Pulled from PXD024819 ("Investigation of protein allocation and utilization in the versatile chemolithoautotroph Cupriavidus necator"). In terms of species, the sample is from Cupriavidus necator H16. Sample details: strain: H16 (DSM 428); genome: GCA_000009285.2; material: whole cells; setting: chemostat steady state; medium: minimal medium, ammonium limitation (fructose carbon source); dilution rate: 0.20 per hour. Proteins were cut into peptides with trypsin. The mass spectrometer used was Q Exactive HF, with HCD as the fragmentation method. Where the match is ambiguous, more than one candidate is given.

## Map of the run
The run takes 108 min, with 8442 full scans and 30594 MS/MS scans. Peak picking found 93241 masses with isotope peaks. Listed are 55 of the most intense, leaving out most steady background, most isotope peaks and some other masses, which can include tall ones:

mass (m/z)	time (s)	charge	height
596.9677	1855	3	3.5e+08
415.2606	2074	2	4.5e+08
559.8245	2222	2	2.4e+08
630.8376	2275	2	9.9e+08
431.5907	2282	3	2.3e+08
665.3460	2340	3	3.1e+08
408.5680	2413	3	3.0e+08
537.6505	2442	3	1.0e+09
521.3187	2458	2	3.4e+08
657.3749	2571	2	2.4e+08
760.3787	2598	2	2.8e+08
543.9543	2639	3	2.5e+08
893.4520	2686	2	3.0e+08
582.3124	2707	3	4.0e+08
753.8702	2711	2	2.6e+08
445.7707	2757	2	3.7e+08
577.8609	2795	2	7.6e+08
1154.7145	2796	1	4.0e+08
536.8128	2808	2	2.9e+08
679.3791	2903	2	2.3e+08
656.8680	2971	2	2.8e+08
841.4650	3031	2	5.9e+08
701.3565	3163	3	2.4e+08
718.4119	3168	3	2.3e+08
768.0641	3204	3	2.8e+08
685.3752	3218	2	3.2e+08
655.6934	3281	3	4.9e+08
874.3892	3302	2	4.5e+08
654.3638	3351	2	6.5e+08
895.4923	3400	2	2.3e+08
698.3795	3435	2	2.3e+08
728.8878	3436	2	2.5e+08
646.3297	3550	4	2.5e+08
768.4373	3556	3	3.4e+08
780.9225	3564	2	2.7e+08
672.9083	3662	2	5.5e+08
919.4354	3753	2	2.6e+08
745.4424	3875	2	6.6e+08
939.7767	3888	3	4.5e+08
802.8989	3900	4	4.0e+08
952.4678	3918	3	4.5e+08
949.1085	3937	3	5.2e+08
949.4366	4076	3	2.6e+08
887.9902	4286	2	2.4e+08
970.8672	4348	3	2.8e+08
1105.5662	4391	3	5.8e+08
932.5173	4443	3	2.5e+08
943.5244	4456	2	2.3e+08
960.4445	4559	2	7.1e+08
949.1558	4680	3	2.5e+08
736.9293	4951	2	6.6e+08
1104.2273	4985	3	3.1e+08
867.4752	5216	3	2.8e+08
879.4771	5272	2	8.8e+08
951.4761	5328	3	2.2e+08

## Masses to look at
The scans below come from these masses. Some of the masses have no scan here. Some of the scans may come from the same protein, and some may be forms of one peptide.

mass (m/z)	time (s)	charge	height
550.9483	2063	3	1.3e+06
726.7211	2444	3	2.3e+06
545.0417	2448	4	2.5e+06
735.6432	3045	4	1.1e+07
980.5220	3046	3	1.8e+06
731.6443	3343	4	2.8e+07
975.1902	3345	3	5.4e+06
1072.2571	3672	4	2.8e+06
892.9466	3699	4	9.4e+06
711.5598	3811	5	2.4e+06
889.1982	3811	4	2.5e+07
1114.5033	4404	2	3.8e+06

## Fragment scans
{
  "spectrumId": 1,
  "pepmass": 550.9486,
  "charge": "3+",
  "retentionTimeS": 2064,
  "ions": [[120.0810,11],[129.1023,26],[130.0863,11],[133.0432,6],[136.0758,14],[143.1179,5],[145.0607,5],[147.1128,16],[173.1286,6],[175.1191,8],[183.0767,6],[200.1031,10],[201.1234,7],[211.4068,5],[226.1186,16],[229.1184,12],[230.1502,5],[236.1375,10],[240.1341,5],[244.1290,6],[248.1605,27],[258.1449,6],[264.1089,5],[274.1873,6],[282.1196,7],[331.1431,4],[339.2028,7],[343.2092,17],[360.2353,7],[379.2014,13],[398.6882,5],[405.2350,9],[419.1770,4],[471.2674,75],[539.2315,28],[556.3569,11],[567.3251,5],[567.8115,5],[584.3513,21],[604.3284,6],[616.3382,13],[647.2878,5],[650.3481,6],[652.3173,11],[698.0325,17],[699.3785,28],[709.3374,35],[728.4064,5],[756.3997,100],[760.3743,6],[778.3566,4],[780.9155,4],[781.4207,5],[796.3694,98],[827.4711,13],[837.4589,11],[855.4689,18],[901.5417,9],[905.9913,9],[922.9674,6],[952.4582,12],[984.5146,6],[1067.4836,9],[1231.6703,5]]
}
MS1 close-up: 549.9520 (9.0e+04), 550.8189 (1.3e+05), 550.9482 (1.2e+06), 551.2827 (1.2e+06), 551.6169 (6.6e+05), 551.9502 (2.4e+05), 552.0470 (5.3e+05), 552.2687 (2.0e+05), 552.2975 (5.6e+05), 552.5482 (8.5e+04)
Proposed peptide: RSVQIN[Deamidated]GVSGLC[Carbamidomethyl]MTK 0.99
From: Adenylosuccinate synthetase (purA, A0AAE5ZFE8)
Ions assigned:
756.3997,b7+
796.3694,y7+
471.2674,b4+
709.3374,y6+
539.2315,y4+
699.3785,b6+
248.1605,y2+
129.1023,y1-H2O+
584.3513,b5+
855.4689,b8+
343.2092,b3+
226.1186,int(GVS-H2O)
147.1128,y1+
379.2014,y3+
827.4711,a8+
952.4582,y9+
229.1184,int(IN[Deamidated])
837.4589,b8-H2O+
652.3173,y5+
130.0863,y1-NH3+
556.3569,a5+
236.1375,b4++
1067.4836,y10+
201.1234,int(IN[Deamidated]-CO)
244.1290,int(GVS)
133.0432,C(cam) immonium
258.1449,int(SGL)
230.1502,y2-H2O+
398.6882,y7++
145.0607,int(SG)
728.4064,a7+
240.1341,int(SGL-H2O)
567.3251,b5-NH3+
331.1431,int(GLC[Carbamidomethyl])
778.3566,y7-H2O+

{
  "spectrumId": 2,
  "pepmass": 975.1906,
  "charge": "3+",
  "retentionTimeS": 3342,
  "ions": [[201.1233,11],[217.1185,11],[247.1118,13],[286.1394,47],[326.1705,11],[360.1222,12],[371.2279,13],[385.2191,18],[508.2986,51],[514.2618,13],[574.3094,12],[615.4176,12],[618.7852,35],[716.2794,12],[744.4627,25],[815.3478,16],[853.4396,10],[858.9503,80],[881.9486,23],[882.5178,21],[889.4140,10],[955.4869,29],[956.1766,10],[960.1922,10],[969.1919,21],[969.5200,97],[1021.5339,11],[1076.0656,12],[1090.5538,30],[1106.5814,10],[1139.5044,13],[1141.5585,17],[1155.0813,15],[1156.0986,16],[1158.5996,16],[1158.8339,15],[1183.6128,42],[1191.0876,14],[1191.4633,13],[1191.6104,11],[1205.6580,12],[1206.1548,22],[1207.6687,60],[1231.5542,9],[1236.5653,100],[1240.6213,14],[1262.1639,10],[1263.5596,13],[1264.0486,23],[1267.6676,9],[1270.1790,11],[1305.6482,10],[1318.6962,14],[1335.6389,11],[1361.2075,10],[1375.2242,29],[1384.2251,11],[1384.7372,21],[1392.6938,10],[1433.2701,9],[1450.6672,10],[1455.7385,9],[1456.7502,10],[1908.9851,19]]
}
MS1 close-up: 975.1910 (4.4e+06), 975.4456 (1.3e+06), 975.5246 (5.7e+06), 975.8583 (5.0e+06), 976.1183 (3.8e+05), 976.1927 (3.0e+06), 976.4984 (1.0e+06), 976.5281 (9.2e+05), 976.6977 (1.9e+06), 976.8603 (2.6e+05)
Proposed peptide: RVEEVVGIPIDMISTGPDRDETILLR 0.99
From: Adenylosuccinate synthetase (purA, A0AAE5ZFE8)
Ions assigned:
969.5200,precursor-NH3+++
858.9503,y15++
1207.6687,b11+
508.2986,y8++
1090.5538,b20++
1375.2242,b25++
744.4627,y6+
1206.1548,y22++ M+1
969.1919,precursor-H2O+++
1384.7372,y25++ M+1
882.5178,b8+
1908.9851,b18+
385.2191,b3+
1155.0813,b21++
1318.6962,b24++
514.2618,b4+
1205.6580,y22++
615.4176,y5+
201.1233,int(IS)
1270.1790,y23++
1021.5339,y18++
326.1705,int(PID)
1384.2251,y25++
1456.7502,y13-NH3+ M+1
1106.5814,y20++
1267.6676,y11-NH3+
1455.7385,y13-NH3+

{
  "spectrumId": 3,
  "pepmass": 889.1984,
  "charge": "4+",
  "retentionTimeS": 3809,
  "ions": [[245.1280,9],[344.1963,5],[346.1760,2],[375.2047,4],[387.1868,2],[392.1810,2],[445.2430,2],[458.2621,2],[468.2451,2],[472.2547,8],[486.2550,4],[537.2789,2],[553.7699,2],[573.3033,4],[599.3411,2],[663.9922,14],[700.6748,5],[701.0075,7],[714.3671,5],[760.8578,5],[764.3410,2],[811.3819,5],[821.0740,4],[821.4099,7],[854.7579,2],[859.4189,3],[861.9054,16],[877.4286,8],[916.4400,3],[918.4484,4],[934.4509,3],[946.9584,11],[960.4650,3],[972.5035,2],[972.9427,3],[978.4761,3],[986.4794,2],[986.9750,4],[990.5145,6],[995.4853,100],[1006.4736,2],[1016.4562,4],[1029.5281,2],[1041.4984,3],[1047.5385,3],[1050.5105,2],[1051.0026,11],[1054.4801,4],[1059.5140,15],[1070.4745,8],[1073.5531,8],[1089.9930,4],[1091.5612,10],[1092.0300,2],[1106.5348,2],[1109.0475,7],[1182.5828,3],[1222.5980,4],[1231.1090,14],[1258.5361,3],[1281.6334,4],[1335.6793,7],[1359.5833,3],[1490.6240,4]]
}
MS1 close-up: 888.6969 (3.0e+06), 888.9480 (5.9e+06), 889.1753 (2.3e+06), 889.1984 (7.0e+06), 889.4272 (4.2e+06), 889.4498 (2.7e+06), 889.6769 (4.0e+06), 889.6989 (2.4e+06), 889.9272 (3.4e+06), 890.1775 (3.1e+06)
Proposed peptide: LGSEVLDYITPFVQPGITTGEIDRLC[Carbamidomethyl]HAYMR via the M+2 peak 0.99
From: Methionine aminopeptidase (map, Q0KA15)
Ions assigned:
995.4853,y17++
861.9054,y14++
1059.5140,y18++
1231.1090,y21++
663.9922,y17+++
946.9584,y16++
1051.0026,y18-NH3++
1091.5612,b10+
245.1280,int(PF)
1073.5531,b10-H2O+
877.4286,b8+
472.2547,int(PFVQ)
1109.0475,y19++
1335.6793,b12+
821.4099,y21+++ M+1
990.5145,b9+
344.1963,int(PFV)
811.3819,y13++
760.8578,y12++
714.3671,b7+
986.9750,y17-NH3++
918.4484,y15++
486.2550,b5+
821.0740,y21+++
375.2047,int(FVQ)
1281.6334,y22++
1222.5980,y21-NH3++
859.4189,b8-H2O+
1182.5828,y20++
1106.5348,y8+
599.3411,b6+
468.2451,b5-H2O+
553.7699,y8++
854.7579,y22+++
387.1868,b4+
972.5035,b9-H2O+
458.2621,a5+
346.1760,int(TPF)
1050.5105,y18-H2O++
986.4794,y17-H2O++
392.1810,int(LDY)
445.2430,int(TPFV)

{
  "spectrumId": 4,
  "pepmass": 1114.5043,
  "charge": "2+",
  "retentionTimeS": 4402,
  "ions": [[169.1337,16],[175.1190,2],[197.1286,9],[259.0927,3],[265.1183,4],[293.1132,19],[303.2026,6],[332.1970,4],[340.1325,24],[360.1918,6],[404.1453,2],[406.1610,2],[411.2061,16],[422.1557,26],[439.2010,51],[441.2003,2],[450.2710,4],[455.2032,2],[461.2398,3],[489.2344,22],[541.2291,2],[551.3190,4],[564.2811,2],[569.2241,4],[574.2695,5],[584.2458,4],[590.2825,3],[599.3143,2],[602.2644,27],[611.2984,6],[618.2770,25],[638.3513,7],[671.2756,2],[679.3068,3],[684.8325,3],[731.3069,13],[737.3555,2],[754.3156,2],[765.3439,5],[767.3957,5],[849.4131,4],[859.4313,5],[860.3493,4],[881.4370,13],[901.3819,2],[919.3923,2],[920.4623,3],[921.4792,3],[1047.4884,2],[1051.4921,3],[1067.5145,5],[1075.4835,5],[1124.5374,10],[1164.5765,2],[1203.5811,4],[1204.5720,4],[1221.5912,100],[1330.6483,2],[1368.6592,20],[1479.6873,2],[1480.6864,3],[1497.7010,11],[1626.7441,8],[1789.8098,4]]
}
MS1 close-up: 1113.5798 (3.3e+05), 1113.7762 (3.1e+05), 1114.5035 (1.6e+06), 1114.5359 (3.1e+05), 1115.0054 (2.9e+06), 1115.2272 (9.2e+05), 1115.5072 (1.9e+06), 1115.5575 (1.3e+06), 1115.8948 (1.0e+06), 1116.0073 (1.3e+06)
Proposed peptide: C[Pyro-carbamidomethyl]VPVYEEFPGWNESTFGVK 0.70
From: Adenylosuccinate synthetase (purA, A0AAE5ZFE8), if the peptide is right
Ions assigned:
1221.5912,y11+
439.2010,b4+
602.2644,b5+
422.1557,int(YEE)
618.2770,int(PVYEE)
340.1325,b3+
489.2344,int(PVYE)
1368.6592,y12+
293.1132,int(YE)
169.1337,int(VP-CO)
411.2061,a4+
881.4370,y8+
731.3069,b6+
1497.7010,y13+
1124.5374,y10+
197.1286,int(VP)
1626.7441,y14+
638.3513,y6+
611.2984,y11++
360.1918,int(PVY)
303.2026,y3+
767.3957,y7+
574.2695,a5+
765.3439,int(PVYEEF)
1067.5145,y9+
584.2458,int(PGWNE)
450.2710,y4+
1204.5720,y11-NH3+
860.3493,b7+
265.1183,int(YE-CO)
551.3190,y5+
569.2241,int(YEEF)
1203.5811,y11-H2O+
1789.8098,y15+
259.0927,int(EE)
684.8325,y12++
1480.6864,y13-NH3+
1479.6873,y13-H2O+
455.2032,int(PGWN)
406.1610,int(EEF)
404.1453,int(YEE-H2O)
671.2756,int(PGWNES)

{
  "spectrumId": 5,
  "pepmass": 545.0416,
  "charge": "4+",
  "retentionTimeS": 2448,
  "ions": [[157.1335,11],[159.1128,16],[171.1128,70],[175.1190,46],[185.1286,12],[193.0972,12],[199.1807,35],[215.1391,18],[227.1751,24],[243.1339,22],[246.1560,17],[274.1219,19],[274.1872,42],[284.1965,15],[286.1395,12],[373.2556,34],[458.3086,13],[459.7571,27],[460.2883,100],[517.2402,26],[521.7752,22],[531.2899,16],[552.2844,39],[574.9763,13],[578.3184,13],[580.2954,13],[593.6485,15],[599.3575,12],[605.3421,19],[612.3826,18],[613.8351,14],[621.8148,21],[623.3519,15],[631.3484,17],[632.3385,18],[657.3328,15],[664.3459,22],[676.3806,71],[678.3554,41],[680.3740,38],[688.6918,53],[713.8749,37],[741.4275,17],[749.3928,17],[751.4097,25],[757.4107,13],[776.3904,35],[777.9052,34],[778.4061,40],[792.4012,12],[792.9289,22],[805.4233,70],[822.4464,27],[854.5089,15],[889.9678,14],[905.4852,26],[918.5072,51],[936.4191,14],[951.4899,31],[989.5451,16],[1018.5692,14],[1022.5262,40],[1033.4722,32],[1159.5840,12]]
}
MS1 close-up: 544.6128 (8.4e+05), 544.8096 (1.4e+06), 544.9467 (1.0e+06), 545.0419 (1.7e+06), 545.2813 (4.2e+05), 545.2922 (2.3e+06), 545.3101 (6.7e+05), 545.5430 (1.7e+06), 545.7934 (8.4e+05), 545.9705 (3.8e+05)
Proposed peptide: LGDIGHAIQIHAEAAGYSVVR 0.99
From: Methionine aminopeptidase (map, Q0KA15)
Ions assigned:
460.2883,y4+
805.4233,y8-NH3+
171.1128,b2+
688.6918,y20+++
175.1190,y1+
274.1872,y2+
678.3554,b13++
778.4061,b16++ M+1
1022.5262,y10+
680.3740,y6+
713.8749,b14++
777.9052,b16++
373.2556,y3+
951.4899,y9+
822.4464,y8+
905.4852,b9+
751.4097,y7+
792.9289,y15++
664.3459,b7+
605.3421,y5-H2O+
749.3928,b15++
631.3484,y18+++
593.6485,y17+++
623.3519,y5+
1018.5692,b10+
613.8351,b12++
889.9678,y17++
580.2954,y11++
757.4107,y14++
578.3184,b11++
286.1395,b3+
1159.5840,y11+
185.1286,int(AI)
157.1335,int(AI-CO)
Probable co-eluting peptide: VALEAM[Oxidation]VLAR, 2+, precursor 544.81. Ions: y2+ 246.1560, b3+ 284.1965, y4+ 458.3086, y6+ 676.3806, y8+ 918.5072, y9+ 989.5451

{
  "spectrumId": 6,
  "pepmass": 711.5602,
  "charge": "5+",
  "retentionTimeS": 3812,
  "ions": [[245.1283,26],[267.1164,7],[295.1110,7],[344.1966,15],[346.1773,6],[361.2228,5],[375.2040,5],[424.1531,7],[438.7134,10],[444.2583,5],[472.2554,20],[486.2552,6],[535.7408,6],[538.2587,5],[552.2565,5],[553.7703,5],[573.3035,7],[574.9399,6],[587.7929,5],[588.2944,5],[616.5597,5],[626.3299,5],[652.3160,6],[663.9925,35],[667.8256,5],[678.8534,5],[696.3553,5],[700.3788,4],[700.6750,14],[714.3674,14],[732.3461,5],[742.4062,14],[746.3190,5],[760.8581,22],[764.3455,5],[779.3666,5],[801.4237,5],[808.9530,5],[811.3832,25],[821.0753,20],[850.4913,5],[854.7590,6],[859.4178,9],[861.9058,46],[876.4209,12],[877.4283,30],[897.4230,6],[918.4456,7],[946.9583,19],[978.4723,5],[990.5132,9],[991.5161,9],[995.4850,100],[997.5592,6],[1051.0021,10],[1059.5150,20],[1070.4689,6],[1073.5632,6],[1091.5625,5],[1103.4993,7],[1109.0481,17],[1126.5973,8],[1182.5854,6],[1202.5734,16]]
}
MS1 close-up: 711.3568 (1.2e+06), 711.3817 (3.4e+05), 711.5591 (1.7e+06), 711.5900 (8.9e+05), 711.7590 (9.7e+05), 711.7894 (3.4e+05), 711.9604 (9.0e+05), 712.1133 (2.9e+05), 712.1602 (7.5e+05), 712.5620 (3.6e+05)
Proposed peptide: LGSEVLDYITPFVQPGITTGEIDRLC[Carbamidomethyl]HAYMR via the M+2 peak 0.99
From: Methionine aminopeptidase (map, Q0KA15)
Ions assigned:
995.4850,y17++
861.9058,y14++
663.9925,y17+++
877.4283,b8+
245.1283,int(PF)
811.3832,y13++
760.8581,y12++
821.0753,y21+++
1059.5150,y18++
472.2554,int(PFVQ)
946.9583,y16++
1109.0481,y19++
344.1966,int(PFV)
714.3674,b7+
1051.0021,y18-NH3++
859.4178,b8-H2O+
991.5161,b9+ M+1
990.5132,b9+
918.4456,y15++
295.1110,int(YM)
267.1164,int(YM-CO)
574.9399,y14+++
854.7590,y22+++
1182.5854,y20++
486.2552,b5+
346.1773,int(TPF)
553.7703,y8++
1091.5625,b10+
667.8256,y10++
626.3299,int(PFVQPG)
375.2040,int(FVQ)
696.3553,b7-H2O+
732.3461,y11++

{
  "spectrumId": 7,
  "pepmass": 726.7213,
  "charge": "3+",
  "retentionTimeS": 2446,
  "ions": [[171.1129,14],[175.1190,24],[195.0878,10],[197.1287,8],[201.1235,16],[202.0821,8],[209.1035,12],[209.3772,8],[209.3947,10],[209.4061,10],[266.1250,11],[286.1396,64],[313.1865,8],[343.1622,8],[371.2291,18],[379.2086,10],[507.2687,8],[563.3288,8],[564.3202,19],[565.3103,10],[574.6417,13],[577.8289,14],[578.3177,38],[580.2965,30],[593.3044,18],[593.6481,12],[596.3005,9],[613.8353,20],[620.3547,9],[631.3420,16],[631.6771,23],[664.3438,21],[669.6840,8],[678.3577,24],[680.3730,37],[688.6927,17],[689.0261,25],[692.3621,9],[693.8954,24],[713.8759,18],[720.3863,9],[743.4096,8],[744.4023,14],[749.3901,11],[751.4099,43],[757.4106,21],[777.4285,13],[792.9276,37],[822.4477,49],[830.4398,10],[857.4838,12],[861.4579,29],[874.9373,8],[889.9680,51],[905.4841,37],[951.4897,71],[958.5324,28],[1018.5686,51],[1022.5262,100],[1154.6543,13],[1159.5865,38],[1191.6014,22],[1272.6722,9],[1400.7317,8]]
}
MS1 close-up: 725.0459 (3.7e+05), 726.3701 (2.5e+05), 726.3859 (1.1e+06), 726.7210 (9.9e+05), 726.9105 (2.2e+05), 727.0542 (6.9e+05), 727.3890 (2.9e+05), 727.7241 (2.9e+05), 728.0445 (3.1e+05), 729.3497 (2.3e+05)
Proposed peptide: LGDIGHAIQIHAEAAGYSVVR via the M+1 peak 0.99
From: Methionine aminopeptidase (map, Q0KA15)
Ions assigned:
1022.5262,y10+
951.4897,y9+
286.1396,b3+
889.9680,y17++
1018.5686,b10+
822.4477,y8+
751.4099,y7+
1159.5865,y11+
578.3177,b11++
680.3730,y6+
905.4841,b9+
792.9276,y15++
580.2965,y11++
861.4579,y16++
689.0261,y20+++ M+1
175.1190,y1+
678.3577,b13++
631.6771,y18+++ M+1
664.3438,b7+
757.4106,y14++
613.8353,b12++
593.3044,b6+
713.8759,b14++
688.6927,y20+++
631.3420,y18+++
171.1129,b2+
777.4285,b8+
209.1035,int(HA)
749.3901,b15++
266.1250,int(GHA)
379.2086,int(QIH)
195.0878,int(GH)
565.3103,a6+
1272.6722,y12+
720.3863,precursor-H2O+++
1400.7317,y13+
343.1622,int(GDIG)
313.1865,int(AIQ)
669.6840,y19+++

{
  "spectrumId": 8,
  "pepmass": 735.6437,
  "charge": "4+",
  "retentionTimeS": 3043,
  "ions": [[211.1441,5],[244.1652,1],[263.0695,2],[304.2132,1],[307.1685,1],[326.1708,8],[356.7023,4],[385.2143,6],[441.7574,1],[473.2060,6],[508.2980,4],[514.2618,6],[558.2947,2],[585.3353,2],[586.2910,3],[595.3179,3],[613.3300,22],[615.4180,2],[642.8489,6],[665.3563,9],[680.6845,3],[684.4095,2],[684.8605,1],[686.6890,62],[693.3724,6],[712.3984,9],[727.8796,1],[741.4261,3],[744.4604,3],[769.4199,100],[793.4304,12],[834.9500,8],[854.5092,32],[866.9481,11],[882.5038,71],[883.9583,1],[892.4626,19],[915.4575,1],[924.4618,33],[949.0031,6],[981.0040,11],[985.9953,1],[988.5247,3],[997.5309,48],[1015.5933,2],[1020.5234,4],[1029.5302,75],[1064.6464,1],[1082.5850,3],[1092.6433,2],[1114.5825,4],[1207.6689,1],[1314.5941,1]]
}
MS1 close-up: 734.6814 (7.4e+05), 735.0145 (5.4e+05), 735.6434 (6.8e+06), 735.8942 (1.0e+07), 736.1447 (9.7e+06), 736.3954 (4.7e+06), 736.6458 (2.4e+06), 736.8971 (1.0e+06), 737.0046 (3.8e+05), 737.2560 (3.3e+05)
Compared with scan 2, this peptide measures about 16.00 Da heavier. The peaks in common include that scan's b4+, b8+, b11+, y5+, y6+ and y8++. Moved by the same mass, divided by the ion's charge: that scan's y15++ to 866.9481, y18++ to 1029.5302, y20++ to 1114.5825.
Proposed peptide: RVEEVVGIPIDM[Oxidation]ISTGPDRDETILLR 0.99
From: Adenylosuccinate synthetase (purA, A0AAE5ZFE8)
Ions assigned:
769.4199,b7+
1029.5302,y18++
882.5038,b8+
686.6890,y18+++
997.5309,y18-CH4SO++
924.4618,y16++
854.5092,a8+
613.3300,b5+
892.4626,y16-CH4SO++
793.4304,y14++
866.9481,y15++
981.0040,y17++
712.3984,b6+
326.1708,int(PID)
834.9500,y15-CH4SO++
514.2618,b4+
949.0031,y17-CH4SO++
693.3724,y12++
642.8489,y11++
473.2060,int(PIDM[Oxidation])
211.1441,int(IP)
356.7023,b6++
1114.5825,y20++
1020.5234,y18-H2O++
508.2980,y8++
744.4604,y6+
741.4261,a7+
595.3179,b5-H2O+
1082.5850,y20-CH4SO++
586.2910,int(PIDM[Oxidation]I)
263.0695,int(DM[Oxidation])
1092.6433,b10+
615.4180,y5+
1015.5933,y8+
585.3353,a5+
1207.6689,b11+
915.4575,y16-H2O++
1064.6464,a10+
441.7574,b8++
684.8605,y12-NH3++
727.8796,y13-H2O++
307.1685,b5++

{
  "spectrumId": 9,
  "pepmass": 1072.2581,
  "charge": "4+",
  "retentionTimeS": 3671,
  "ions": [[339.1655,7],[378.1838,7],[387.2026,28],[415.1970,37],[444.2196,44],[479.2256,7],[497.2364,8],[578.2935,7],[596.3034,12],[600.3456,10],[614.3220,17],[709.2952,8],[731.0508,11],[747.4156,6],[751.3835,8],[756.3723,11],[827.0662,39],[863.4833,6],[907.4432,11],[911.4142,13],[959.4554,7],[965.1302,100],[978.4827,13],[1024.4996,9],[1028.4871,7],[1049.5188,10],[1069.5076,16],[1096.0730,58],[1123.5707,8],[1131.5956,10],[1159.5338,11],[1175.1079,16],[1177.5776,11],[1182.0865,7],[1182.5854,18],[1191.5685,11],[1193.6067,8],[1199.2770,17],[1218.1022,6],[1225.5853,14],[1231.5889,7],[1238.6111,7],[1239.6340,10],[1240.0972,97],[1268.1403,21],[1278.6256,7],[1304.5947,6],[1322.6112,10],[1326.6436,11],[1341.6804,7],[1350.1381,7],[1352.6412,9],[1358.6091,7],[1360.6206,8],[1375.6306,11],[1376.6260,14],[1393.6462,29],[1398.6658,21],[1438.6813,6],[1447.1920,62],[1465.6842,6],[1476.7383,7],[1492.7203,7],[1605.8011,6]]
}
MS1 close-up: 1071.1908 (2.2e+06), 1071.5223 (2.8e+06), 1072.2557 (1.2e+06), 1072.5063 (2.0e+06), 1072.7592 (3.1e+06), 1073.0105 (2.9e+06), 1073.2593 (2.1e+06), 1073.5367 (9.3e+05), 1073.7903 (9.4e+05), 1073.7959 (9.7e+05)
Proposed peptide: EVQGTVSAC[Carbamidomethyl]LNYAPPGYPPFPGAIC[Carbamidomethyl]TSVNDVIC[Carbamidomethyl]HGIPGDR 0.90
From: Methionine aminopeptidase (map, Q0KA15)
Ions assigned:
965.1302,y27+++
1240.0972,y23++
1447.1920,y27++
444.2196,y4+
827.0662,y23+++
415.1970,int(PPGY)
1393.6462,b13+
1398.6658,y26++
614.3220,b6+
1069.5076,y20++
1376.6260,b13-NH3+
911.4142,y8+
596.3034,b6-H2O+
1375.6306,b13-H2O+
1191.5685,y22++
1159.5338,b11+
1322.6112,b12+
1024.4996,y9+
1352.6412,y12+
497.2364,b5-H2O+
1123.5707,y10+
751.3835,y7+
1350.1381,y25++
1231.5889,y23-NH3++
339.1655,b3-H2O+
1304.5947,b12-H2O+
1438.6813,y27-NH3++

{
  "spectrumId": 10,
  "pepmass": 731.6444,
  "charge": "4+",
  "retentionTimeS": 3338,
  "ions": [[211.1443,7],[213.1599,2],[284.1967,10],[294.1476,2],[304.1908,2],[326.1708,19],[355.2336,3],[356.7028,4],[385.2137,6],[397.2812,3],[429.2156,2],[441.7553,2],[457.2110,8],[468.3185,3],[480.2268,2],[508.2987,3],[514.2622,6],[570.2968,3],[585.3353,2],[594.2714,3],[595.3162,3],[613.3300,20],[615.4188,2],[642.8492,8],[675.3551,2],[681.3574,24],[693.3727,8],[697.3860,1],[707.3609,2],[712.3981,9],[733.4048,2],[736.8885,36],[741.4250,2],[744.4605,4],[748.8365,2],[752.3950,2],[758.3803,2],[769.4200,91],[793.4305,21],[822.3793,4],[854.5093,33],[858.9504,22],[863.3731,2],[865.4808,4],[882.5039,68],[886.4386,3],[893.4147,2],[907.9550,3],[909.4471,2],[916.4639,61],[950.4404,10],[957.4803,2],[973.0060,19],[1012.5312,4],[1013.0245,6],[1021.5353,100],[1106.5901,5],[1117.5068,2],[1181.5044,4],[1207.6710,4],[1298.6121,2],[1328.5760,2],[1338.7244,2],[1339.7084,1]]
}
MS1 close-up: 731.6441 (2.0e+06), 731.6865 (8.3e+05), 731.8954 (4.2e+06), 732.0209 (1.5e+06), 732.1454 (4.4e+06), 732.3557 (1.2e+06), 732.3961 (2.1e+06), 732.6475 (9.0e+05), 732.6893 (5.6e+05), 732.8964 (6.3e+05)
Same neutral mass as scan 2, in a different charge state and at about the same time. Shared peaks include that scan's b8+, b11+, y5+, y6+, y8++, y15++, y18++ and y20++.
Proposed peptide: RVEEVVGIPIDMISTGPDRDETILLR 0.99
From: Adenylosuccinate synthetase (purA, A0AAE5ZFE8)
Ions assigned:
1021.5353,y18++
769.4200,b7+
882.5039,b8+
916.4639,y16++
736.8885,y13++
854.5093,a8+
681.3574,y18+++
858.9504,y15++
793.4305,y14++
613.3300,b5+
326.1708,int(PID)
973.0060,y17++
712.3981,b6+
457.2110,int(PIDM)
693.3727,y12++
642.8492,y11++
211.1443,int(IP)
1013.0245,y18-NH3++
514.2622,b4+
1106.5901,y20++
1207.6710,b11+
744.4605,y6+
1012.5312,y18-H2O++
865.4808,b8-NH3+
356.7028,b6++
508.2987,y8++
570.2968,int(PIDMI)
907.9550,y16-NH3++
595.3162,b5-H2O+
741.4250,a7+
615.4188,y5+
441.7553,b8++
752.3950,b7-NH3+
585.3353,a5+

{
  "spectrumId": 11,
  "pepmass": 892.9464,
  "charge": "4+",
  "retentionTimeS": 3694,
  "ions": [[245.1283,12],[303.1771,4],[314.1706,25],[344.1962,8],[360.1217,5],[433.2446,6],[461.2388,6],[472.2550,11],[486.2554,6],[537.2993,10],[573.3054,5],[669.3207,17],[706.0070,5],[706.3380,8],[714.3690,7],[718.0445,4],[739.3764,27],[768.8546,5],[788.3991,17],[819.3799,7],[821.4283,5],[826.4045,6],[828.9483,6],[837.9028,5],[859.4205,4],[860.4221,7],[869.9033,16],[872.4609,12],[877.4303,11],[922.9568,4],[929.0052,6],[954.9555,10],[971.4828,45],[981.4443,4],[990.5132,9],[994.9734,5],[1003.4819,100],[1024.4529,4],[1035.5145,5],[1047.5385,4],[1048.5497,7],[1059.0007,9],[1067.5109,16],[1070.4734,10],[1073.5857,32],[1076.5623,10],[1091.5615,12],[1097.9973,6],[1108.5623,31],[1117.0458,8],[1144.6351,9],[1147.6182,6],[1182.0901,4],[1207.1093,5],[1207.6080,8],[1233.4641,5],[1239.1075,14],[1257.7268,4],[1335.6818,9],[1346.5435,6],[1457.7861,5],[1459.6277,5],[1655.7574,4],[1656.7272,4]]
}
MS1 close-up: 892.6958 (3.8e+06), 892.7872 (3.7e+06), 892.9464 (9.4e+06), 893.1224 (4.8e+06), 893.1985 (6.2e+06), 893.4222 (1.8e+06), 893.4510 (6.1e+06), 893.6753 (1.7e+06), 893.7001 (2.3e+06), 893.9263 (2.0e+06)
Proposed peptide: LGSEVLDYITPFVQPGITTGEIDRLC[Carbamidomethyl]HAYM[Oxidation]R via the M+1 peak 0.90
From: Methionine aminopeptidase (map, Q0KA15)
Ions assigned:
1003.4819,y17++
971.4828,y17-CH4SO++
669.3207,y17+++
1067.5109,y18++
869.9033,y14++
1239.1075,y21++
1091.5615,b10+
472.2550,int(PFVQ)
877.4303,b8+
954.9555,y16++
990.5132,b9+
1335.6818,b12+
1059.0007,y18-NH3++
1207.6080,y21-CH4SO++ M+1
1117.0458,y19++
344.1962,int(PFV)
860.4221,b8-H2O+ M+1
819.3799,y13++
714.3690,b7+
826.4045,y21+++
486.2554,b5+
1035.5145,y18-CH4SO++
994.9734,y17-NH3++
837.9028,y14-CH4SO++
768.8546,y12++
1207.1093,y21-CH4SO++
859.4205,b8-H2O+
922.9568,y16-CH4SO++

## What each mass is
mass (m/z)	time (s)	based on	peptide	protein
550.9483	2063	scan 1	RSVQIN[Deamidated]GVSGLC[Carbamidomethyl]MTK	purA
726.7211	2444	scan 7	LGDIGHAIQIHAEAAGYSVVR via the M+1 peak	map
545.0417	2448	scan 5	LGDIGHAIQIHAEAAGYSVVR	map
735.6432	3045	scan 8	RVEEVVGIPIDM[Oxidation]ISTGPDRDETILLR	purA
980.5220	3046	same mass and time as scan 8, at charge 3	RVEEVVGIPIDM[Oxidation]ISTGPDRDETILLR	purA
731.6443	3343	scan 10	RVEEVVGIPIDMISTGPDRDETILLR	purA
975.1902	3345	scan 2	RVEEVVGIPIDMISTGPDRDETILLR	purA
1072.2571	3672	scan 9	EVQGTVSAC[Carbamidomethyl]LNYAPPGYPPFPGAIC[Carbamidomethyl]TSVNDVIC[Carbamidomethyl]HGIPGDR	map
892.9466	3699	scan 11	LGSEVLDYITPFVQPGITTGEIDRLC[Carbamidomethyl]HAYM[Oxidation]R via the M+1 peak	map
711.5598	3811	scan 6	LGSEVLDYITPFVQPGITTGEIDRLC[Carbamidomethyl]HAYMR via the M+2 peak	map
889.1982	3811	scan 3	LGSEVLDYITPFVQPGITTGEIDRLC[Carbamidomethyl]HAYMR via the M+2 peak	map
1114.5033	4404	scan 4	C[Pyro-carbamidomethyl]VPVYEEFPGWNESTFGVK (uncertain)	purA, if the peptide is right

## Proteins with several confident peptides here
- Scans 1, 2, 8 and 10: 2 peptides of Adenylosuccinate synthetase (purA, A0AAE5ZFE8). These scans cover residues 333-347 and 416-441 of its 446 residues. Scan 4 may belong here too.
- Scans 3, 5, 6, 7, 9 and 11: 3 peptides of Methionine aminopeptidase (map, Q0KA15). These scans cover residues 20-90 and 151-171 of its 272 residues.